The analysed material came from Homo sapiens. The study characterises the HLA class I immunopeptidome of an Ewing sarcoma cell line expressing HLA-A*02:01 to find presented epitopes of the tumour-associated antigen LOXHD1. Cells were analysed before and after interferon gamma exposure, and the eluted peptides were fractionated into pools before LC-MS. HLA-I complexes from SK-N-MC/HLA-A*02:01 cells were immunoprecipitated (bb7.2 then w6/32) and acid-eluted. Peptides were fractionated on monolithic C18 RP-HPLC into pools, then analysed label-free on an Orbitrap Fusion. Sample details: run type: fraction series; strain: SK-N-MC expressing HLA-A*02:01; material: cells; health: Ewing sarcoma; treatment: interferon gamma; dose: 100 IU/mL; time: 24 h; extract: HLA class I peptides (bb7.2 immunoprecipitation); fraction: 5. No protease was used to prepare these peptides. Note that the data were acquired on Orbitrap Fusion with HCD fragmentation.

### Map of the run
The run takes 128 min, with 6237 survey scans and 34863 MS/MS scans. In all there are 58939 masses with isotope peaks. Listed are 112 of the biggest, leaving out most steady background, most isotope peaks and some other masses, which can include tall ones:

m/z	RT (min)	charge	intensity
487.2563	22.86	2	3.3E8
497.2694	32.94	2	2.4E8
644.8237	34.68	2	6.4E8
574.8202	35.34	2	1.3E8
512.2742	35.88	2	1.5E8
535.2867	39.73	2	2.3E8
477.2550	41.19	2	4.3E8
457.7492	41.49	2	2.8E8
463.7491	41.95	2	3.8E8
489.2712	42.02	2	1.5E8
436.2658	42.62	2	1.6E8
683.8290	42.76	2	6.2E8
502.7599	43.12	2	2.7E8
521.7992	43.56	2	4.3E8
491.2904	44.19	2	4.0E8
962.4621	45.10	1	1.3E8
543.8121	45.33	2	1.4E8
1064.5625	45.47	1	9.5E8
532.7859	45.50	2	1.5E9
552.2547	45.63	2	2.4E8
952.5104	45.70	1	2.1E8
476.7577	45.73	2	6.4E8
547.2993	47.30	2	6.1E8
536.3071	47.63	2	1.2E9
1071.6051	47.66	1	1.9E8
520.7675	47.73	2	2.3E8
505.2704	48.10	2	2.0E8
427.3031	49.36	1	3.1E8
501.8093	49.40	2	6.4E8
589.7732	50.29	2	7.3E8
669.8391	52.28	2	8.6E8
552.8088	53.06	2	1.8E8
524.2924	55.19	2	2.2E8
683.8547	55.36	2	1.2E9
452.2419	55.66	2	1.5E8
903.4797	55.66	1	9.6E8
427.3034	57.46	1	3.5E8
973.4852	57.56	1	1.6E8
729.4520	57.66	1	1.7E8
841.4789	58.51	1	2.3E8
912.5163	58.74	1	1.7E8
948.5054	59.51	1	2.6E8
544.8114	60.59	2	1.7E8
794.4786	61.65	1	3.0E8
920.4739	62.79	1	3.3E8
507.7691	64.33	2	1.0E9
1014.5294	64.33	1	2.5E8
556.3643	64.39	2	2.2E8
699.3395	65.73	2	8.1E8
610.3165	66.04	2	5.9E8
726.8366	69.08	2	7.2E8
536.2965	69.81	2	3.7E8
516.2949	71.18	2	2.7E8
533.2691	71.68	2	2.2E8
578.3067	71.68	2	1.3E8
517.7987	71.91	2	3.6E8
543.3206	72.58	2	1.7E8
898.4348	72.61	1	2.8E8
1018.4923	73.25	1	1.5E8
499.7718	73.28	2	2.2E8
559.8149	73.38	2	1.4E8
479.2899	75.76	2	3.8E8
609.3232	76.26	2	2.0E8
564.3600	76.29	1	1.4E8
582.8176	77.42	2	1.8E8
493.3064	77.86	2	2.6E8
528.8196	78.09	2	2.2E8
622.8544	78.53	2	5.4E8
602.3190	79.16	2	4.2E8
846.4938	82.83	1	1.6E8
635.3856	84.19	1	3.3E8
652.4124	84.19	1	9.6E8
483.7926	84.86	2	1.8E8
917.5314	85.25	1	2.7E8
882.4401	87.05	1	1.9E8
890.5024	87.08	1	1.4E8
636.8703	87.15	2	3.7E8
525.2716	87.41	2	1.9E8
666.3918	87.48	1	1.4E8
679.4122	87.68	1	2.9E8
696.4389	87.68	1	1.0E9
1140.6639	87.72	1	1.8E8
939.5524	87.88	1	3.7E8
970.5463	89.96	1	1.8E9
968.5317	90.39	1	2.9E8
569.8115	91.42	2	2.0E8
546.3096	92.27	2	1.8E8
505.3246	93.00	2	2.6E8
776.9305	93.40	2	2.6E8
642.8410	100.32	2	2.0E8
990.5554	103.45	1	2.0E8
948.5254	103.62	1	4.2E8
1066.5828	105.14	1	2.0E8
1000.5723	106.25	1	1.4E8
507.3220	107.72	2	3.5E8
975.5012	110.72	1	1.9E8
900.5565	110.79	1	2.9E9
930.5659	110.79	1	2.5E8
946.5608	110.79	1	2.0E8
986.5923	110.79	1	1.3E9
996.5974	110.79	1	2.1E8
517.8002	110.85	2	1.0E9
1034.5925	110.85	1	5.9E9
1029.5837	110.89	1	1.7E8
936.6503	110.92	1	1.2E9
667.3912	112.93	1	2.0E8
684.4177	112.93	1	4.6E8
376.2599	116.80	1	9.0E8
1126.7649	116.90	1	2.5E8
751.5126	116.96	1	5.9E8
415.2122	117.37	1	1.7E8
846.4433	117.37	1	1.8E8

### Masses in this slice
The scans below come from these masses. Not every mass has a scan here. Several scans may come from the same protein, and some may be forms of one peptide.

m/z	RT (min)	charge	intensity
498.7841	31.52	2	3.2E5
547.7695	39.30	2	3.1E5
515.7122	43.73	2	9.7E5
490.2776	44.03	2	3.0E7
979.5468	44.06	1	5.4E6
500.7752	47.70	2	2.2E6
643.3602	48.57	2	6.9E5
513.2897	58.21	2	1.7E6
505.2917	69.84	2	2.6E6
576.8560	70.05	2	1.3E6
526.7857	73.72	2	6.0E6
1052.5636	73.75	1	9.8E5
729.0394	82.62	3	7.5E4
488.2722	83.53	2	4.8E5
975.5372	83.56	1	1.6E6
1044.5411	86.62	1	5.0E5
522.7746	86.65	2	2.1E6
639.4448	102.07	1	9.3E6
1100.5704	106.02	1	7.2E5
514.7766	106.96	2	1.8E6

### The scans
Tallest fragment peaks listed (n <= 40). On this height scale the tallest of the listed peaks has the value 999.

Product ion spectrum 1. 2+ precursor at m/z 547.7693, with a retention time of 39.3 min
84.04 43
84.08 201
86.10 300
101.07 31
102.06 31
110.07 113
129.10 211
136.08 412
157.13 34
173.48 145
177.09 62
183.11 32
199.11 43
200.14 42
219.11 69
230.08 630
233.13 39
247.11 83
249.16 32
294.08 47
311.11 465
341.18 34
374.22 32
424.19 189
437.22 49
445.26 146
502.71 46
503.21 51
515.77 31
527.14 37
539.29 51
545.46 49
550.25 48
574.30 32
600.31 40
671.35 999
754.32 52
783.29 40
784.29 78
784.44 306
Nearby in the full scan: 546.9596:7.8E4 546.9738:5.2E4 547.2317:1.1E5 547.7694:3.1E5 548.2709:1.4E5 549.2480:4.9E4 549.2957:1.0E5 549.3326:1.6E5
Possible peptides:
- YM[+15.9949]IPEARQA (0.99)
Protein: Ubiquitin carboxyl-terminal hydrolase 34 (USP34, Q70CQ2)
Ion assignments: imm(E-H2O) (84.04), imm(L/I) (86.10), imm(Q) (101.07), imm(E) (102.06), imm(Y) (136.08), b(2)-CH4SO (247.11), b(2) (311.11), y(3) (374.22), b(3) (424.19), y(4) (445.26), p-CH4SO++ (515.77), y(5) (574.30), y(6) (671.35), y(7) (784.44)

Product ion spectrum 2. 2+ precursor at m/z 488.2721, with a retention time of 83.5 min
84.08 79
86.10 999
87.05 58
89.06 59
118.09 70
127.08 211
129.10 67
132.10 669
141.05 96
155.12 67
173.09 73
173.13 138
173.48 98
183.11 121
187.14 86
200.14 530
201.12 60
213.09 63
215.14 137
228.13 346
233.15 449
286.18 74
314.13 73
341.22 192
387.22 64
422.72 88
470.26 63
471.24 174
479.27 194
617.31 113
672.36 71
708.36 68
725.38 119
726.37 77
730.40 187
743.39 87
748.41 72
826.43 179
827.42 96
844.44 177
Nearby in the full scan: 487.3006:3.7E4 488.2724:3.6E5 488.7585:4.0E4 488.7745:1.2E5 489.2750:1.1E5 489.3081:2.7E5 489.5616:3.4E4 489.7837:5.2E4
Possible peptides:
- NLLTETATL (0.99)
Protein: Serine/threonine-protein kinase ULK4 (ULK4, Q96C45)
Ion assignments: imm(L/I) (86.10), a(1) (87.05), y(1) (132.10), internal TA (173.09), a(2) (200.14), y(2)-H2O (215.14), b(2) (228.13), y(2) (233.15), y(3)-H2O (286.18), b(3) (341.22), y(4)-H2O (387.22), p-H2O++ (479.27), y(6)-H2O (617.31), b(6) (672.36), b(7)-H2O (725.38), b(7)-NH3 (726.37), y(7)-H2O (730.40), b(7) (743.39), y(7) (748.41), b(8)-H2O (826.43), b(8) (844.44)

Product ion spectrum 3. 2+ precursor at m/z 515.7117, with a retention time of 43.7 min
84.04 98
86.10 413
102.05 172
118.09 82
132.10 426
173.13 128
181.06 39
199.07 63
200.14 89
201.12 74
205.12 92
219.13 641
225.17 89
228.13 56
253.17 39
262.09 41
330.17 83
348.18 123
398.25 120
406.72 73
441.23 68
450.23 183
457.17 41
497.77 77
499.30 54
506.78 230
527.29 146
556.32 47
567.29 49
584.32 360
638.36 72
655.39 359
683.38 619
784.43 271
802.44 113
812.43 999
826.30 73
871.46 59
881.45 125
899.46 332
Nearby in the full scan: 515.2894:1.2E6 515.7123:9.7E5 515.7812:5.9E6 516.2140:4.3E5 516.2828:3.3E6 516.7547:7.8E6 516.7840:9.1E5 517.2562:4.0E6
Possible peptides:
- NM[+15.9949]SSFNESV (0.75)
- TNDNMSYSV (0.05)
Protein: 1-phosphatidylinositol 4,5-bisphosphate phosphodiesterase beta-4 (PLCB4, Q15147), if the peptide is right
Ion assignments under the best match: imm(E-H2O) (84.04), imm(E) (102.05), y(1) (118.09), y(2) (205.12), b(2) (262.09), b(7) (826.30)
Further peaks fit a co-eluting peptide: RIQEGVESL (2+, m/z 515.78): y(1) (132.10), y(2) (219.13), y(3) (348.18), b(3) (398.25), b(4) (527.29), b(5) (584.32), b(6) (683.38), b(7) (812.43), b(8) (899.46)

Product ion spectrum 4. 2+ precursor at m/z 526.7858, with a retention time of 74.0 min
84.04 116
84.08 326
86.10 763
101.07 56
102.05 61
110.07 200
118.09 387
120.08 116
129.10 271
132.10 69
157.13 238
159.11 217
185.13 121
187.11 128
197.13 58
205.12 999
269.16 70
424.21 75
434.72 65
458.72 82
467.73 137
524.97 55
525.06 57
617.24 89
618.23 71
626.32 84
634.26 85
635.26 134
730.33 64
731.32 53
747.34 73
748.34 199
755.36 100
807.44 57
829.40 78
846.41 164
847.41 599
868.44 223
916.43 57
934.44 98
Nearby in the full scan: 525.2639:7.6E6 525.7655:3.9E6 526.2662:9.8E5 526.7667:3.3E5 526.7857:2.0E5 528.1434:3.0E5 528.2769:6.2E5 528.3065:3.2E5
Possible peptides:
- AILELDEHL (0.99)
Protein: Serine/threonine-protein phosphatase 4 catalytic subunit (PPP4C, P60510)
Ion assignments: imm(E-H2O) (84.04), imm(L/I) (86.10), imm(E) (102.05), imm(H) (110.07), y(1) (132.10), a(2) (157.13), b(2) (185.13), y(2) (269.16), y(7)++ (434.72), y(5) (626.32), y(6) (755.36), y(7) (868.44)

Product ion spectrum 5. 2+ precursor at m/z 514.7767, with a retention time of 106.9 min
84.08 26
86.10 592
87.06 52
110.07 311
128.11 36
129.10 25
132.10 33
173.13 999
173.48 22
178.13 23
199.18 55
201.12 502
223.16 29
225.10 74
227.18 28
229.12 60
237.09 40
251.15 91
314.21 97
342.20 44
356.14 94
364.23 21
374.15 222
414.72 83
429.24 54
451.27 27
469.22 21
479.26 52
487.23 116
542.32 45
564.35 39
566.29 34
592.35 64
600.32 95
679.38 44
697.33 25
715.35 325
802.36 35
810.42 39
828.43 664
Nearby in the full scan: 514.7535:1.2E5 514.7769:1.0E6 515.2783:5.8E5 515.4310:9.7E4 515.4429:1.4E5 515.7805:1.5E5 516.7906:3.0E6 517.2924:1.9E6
Possible peptides:
- SLLDILHSM (0.99)
Protein: Serine/threonine-protein kinase ULK4 (ULK4, Q96C45)
Ion assignments: imm(L/I) (86.10), imm(H) (110.07), a(2) (173.13), internal LL-CO (199.18), b(2) (201.12), internal LH-CO (223.16), internal HS (225.10), internal LL (227.18), internal LD (229.12), y(2) (237.09), internal LH (251.15), b(3) (314.21), internal LLD (342.20), y(3)-H2O (356.14), internal ILH (364.23), y(3) (374.15), y(7)++ (414.72), b(4) (429.24), internal ILHS (451.27), y(4)-H2O (469.22), internal DILH (479.26), y(4) (487.23), b(5) (542.32), y(5) (600.32), y(6)-H2O (697.33), y(6) (715.35), y(7)-H2O (810.42), y(7) (828.43)

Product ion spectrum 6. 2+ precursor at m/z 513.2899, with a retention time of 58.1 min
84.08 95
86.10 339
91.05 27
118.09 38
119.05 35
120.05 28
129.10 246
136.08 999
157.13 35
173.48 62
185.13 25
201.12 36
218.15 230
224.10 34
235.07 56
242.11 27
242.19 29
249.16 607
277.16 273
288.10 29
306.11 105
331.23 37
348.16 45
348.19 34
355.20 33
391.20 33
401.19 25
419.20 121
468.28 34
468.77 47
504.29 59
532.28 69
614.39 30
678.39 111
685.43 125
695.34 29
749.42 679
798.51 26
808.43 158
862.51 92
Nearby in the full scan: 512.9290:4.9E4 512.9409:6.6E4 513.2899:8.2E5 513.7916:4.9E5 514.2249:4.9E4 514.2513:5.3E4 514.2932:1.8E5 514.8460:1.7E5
Possible peptides:
- YLASM[+15.9949]LIKA (0.99)
Protein: Ubiquitin carboxyl-terminal hydrolase 34 (USP34, Q70CQ2)
Ion assignments: imm(K-NH3) (84.08), imm(L/I) (86.10), imm(Y) (136.08), internal LA-CO (157.13), internal LA (185.13), y(2)-NH3 (201.12), y(2) (218.15), internal SM[+15.9949] (235.07), internal IK (242.19), a(2) (249.16), b(2) (277.16), internal ASM[+15.9949]-H2O (288.10), internal ASM[+15.9949] (306.11), y(3) (331.23), internal SM[+15.9949]L (348.16), b(3) (348.19), internal LASM[+15.9949] (419.20), b(8)++ (468.77), p-H2O++ (504.29), y(6)-CH4SO (614.39), y(6) (678.39), y(7)-CH4SO (685.43), b(6) (695.34), y(7) (749.42), y(8)-CH4SO (798.51), b(7) (808.43), y(8) (862.51)

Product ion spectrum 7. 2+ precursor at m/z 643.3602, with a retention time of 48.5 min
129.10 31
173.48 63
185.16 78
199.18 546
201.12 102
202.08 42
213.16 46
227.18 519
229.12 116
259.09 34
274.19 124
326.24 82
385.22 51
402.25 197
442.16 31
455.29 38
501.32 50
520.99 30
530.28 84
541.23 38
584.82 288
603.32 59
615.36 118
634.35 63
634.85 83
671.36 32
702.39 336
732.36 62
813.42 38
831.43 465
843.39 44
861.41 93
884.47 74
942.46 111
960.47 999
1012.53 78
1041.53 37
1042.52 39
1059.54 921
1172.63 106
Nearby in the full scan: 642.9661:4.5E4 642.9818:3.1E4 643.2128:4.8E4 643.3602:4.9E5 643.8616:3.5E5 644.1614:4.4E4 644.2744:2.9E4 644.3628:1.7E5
Possible peptides:
- ILVEESNVQRV (0.99)
Protein: Serine/threonine-protein phosphatase 4 catalytic subunit (PPP4C, P60510)
Ion assignments: internal LV-CO (185.16), a(2) (199.18), internal VE-CO (201.12), internal SN (202.08), internal LV (213.16), b(2) (227.18), internal VE (229.12), internal EE (259.09), y(2) (274.19), b(3) (326.24), y(3)-NH3 (385.22), y(3) (402.25), b(4) (455.29), y(4) (501.32), y(9)++ (530.28), b(10)++ (584.82), y(5) (615.36), p-H2O++ (634.35), p-NH3++ (634.85), b(6) (671.36), y(6) (702.39), y(7)-H2O (813.42), y(7) (831.43), b(8) (884.47), y(8)-H2O (942.46), y(8) (960.47), b(9) (1012.53), y(9)-H2O (1041.53), y(9)-NH3 (1042.52), y(9) (1059.54), y(10) (1172.63)

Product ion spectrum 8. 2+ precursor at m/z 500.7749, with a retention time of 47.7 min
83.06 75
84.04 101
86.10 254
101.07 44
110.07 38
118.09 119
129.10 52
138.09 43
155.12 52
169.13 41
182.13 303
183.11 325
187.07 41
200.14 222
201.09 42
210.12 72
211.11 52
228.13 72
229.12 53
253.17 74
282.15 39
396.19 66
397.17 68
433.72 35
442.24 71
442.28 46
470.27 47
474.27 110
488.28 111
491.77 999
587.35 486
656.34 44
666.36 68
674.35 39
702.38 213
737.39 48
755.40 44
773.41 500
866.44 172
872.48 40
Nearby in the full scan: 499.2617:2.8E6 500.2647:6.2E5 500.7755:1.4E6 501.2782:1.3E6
Possible peptides:
- QVADLRAEV (0.99)
Protein: Ubiquitin carboxyl-terminal hydrolase 34 (USP34, Q70CQ2)
Ion assignments: imm(E-H2O) (84.04), imm(L/I) (86.10), a(1) (101.07), y(1) (118.09), internal AD (187.07), a(2) (200.14), internal AE (201.09), b(2)-H2O (210.12), b(2)-NH3 (211.11), b(2) (228.13), y(2)-H2O (229.12), b(3)-NH3 (282.15), b(4)-H2O (396.19), b(4)-NH3 (397.17), b(8)-NH3++ (433.72), b(8)++ (442.24), internal LRAE (470.27), y(4) (474.27), p-H2O++ (491.77), y(5) (587.35), b(6)-NH3 (666.36), y(6) (702.38), b(7)-NH3 (737.39), y(7)-H2O (755.40), y(7) (773.41), b(8)-NH3 (866.44), y(8) (872.48)

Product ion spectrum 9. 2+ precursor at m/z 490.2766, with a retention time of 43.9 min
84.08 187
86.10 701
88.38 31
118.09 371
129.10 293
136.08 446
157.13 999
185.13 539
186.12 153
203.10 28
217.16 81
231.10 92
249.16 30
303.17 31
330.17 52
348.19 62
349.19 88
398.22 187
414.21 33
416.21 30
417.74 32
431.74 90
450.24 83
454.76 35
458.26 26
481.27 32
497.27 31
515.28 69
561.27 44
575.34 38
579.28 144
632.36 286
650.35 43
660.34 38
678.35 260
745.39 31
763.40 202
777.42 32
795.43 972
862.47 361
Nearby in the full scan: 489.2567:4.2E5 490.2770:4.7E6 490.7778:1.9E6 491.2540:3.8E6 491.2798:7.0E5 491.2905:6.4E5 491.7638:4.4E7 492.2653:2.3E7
Possible peptides:
- ALYGKTEVV (0.99)
Protein: Caskin-2 (CASKIN2, Q8WXE0)
Ion assignments: imm(K-NH3) (84.08), imm(L/I) (86.10), y(1) (118.09), imm(Y) (136.08), a(2) (157.13), b(2) (185.13), internal GK (186.12), internal TE-CO (203.10), y(2) (217.16), internal TE (231.10), internal TEV (330.17), b(3) (348.19), internal YGK (349.19), y(7)++ (398.22), internal GKTE (416.21), b(8)++ (431.74), internal YGKT (450.24), y(8)++ (454.76), internal KTEV (458.26), p-H2O++ (481.27), y(5) (575.34), y(6) (632.36), b(7)-H2O (745.39), b(7) (763.40), y(7)-H2O (777.42), y(7) (795.43), b(8) (862.47)

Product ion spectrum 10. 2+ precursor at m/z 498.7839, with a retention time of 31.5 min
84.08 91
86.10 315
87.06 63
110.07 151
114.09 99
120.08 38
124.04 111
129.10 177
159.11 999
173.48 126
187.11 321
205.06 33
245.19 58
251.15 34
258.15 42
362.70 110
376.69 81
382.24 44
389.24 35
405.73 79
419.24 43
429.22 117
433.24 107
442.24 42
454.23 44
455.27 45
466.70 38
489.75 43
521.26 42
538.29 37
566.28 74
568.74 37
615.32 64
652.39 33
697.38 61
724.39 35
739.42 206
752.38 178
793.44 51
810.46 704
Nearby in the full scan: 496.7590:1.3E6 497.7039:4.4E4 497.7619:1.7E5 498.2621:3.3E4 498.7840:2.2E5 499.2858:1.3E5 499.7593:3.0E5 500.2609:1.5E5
Possible peptides:
- SVASNRHLL (0.99)
Protein: Dual specificity protein phosphatase 14 (DUSP14, O95147)
Ion assignments: imm(L/I) (86.10), imm(N) (87.06), imm(H) (110.07), y(1)-H2O (114.09), a(2) (159.11), b(2) (187.11), y(2) (245.19), internal HL (251.15), b(3) (258.15), b(7)++ (376.69), y(3) (382.24), y(7)++ (405.73), internal ASNR (429.22), b(8)++ (433.24), y(8)++ (455.27), b(6) (615.32), y(5) (652.39), a(7) (724.39), y(6) (739.42), b(7) (752.38), y(7) (810.46)

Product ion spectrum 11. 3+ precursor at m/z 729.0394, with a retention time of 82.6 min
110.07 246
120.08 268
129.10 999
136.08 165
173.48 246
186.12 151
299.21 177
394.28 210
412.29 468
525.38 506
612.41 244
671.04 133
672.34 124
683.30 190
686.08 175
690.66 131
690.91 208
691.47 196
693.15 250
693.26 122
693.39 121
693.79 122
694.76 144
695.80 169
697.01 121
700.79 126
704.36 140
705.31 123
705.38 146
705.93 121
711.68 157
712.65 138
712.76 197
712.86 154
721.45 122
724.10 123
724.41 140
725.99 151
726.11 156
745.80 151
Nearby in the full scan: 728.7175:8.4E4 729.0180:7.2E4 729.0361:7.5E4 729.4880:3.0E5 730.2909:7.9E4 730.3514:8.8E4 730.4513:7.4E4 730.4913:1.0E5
Possible peptides: unknown

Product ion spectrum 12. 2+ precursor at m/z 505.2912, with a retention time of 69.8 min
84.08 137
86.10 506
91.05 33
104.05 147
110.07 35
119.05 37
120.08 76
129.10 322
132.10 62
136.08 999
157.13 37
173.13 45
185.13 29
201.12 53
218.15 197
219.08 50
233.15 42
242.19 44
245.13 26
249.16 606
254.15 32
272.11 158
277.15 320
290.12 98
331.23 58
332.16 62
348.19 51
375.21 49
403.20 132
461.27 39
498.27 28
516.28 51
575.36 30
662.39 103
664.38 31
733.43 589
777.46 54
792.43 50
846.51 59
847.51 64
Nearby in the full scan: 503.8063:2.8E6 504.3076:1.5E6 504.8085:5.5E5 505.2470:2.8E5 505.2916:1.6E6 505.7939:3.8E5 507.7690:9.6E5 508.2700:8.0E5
Relative to scan 6, this peptide measures about 16.00 Da lighter. Shared peaks include that scan's b(2), b(3), y(2) and y(3). Shifted by that mass: that scan's b(7) to 792.43, y(6) to 662.39, y(7) to 733.43, y(8) to 846.51.
Possible peptides:
- YLASMLIKA (0.99)
Protein: Ubiquitin carboxyl-terminal hydrolase 34 (USP34, Q70CQ2)
Ion assignments: imm(K-NH3) (84.08), imm(L/I) (86.10), imm(M) (104.05), imm(Y) (136.08), internal LA-CO (157.13), internal LA (185.13), y(2)-NH3 (201.12), y(2) (218.15), internal SM (219.08), internal IK (242.19), internal ML (245.13), a(2) (249.16), internal ASM-H2O (272.11), b(2) (277.15), internal ASM (290.12), y(3) (331.23), internal SML (332.16), b(3) (348.19), internal LASM (403.20), y(5) (575.36), y(6) (662.39), y(7) (733.43), b(7) (792.43), y(8) (846.51), y(8) iso1 (847.51)

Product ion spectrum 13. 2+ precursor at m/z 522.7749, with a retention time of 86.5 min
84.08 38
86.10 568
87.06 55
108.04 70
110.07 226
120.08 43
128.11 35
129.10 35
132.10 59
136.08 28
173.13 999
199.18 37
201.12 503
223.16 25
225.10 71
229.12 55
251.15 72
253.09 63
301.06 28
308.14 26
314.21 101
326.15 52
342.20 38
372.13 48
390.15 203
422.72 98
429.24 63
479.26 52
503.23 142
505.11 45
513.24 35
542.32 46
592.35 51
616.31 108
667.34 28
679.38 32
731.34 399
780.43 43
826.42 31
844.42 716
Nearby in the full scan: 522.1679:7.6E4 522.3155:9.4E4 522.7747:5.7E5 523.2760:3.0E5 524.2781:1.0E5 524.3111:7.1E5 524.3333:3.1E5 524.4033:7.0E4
Compared with scan 5, this peptide measures about 16.00 Da heavier. Recurring here: scan 5's b(2), b(3), b(4) and b(5). Moved by the same mass: that scan's y(2) to 253.09, y(3) to 390.15, y(4) to 503.23, y(5) to 616.31, y(6) to 731.34.
Possible peptides:
- SLLDILHSM[+15.9949] (0.99)
Protein: Serine/threonine-protein kinase ULK4 (ULK4, Q96C45)
Ion assignments: imm(L/I) (86.10), imm(H) (110.07), a(2) (173.13), b(2) (201.12), internal LH-CO (223.16), internal HS (225.10), internal LD (229.12), internal LH (251.15), y(2) (253.09), b(3) (314.21), y(3)-CH4SO (326.15), internal LLD (342.20), y(3)-H2O (372.13), y(3) (390.15), y(7)++ (422.72), b(4) (429.24), y(8)++ (479.26), y(4) (503.23), b(5) (542.32), y(5) (616.31), y(6)-CH4SO (667.34), y(6) (731.34), y(7)-CH4SO (780.43), y(7)-H2O (826.42), y(7) (844.42)

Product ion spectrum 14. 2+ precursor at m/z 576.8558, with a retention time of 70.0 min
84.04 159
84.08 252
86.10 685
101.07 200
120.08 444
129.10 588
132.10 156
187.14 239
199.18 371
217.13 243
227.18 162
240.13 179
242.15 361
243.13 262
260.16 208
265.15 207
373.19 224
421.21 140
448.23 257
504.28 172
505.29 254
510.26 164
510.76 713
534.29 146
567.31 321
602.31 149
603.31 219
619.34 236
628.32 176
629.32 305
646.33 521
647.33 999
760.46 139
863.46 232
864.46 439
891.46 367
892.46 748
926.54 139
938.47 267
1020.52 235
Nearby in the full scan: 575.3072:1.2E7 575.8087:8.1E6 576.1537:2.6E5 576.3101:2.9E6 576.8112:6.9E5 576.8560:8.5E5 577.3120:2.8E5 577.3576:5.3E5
Possible peptides:
- LIPPLPEKFV (0.70)
Ion assignments: imm(E-H2O) (84.04), imm(K-NH3) (84.08), imm(L/I) (86.10), imm(F) (120.08), a(2) (199.18), b(2) (227.18), y(2) (265.15), y(4)-H2O (504.28), internal PPLPE (534.29), y(5) (619.34), b(7) (760.46), y(8) (926.54)

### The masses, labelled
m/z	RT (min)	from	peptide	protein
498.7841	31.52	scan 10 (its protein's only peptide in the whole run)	SVASNRHLL	DUSP14 (rests on one peptide)
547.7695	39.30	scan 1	YM[+15.9949]IPEARQA	USP34
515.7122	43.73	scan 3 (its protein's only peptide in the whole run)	NM[+15.9949]SSFNESV (uncertain)	PLCB4, if the peptide is right (rests on one peptide)
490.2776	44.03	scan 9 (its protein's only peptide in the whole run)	ALYGKTEVV	CASKIN2 (rests on one peptide)
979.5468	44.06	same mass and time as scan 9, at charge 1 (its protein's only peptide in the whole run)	ALYGKTEVV	CASKIN2 (rests on one peptide)
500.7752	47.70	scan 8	QVADLRAEV	USP34
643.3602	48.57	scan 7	ILVEESNVQRV	PPP4C
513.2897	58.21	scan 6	YLASM[+15.9949]LIKA	USP34
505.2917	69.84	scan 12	YLASMLIKA	USP34
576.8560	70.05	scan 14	LIPPLPEKFV (uncertain)	-
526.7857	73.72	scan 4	AILELDEHL	PPP4C
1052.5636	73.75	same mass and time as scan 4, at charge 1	AILELDEHL	PPP4C
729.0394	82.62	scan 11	unknown	-
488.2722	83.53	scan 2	NLLTETATL	ULK4
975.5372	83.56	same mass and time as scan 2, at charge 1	NLLTETATL	ULK4
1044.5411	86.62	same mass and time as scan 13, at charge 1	SLLDILHSM[+15.9949]	ULK4
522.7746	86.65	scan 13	SLLDILHSM[+15.9949]	ULK4
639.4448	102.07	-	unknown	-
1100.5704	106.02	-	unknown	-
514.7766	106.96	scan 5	SLLDILHSM	ULK4

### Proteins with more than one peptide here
- Scans 1, 6, 8 and 12: 3 peptides of Ubiquitin carboxyl-terminal hydrolase 34 (USP34, Q70CQ2). These scans cover residues 462-470, 1233-1241 and 1913-1921 of its 3546 residues.
- Scans 2, 5 and 13: 2 peptides of Serine/threonine-protein kinase ULK4 (ULK4, Q96C45). These scans cover residues 1083-1091 and 1110-1118 of its 1275 residues.
- Scans 4 and 7: 2 peptides of Serine/threonine-protein phosphatase 4 catalytic subunit (PPP4C, P60510). These scans cover residues 35-45 and 271-279 of its 307 residues.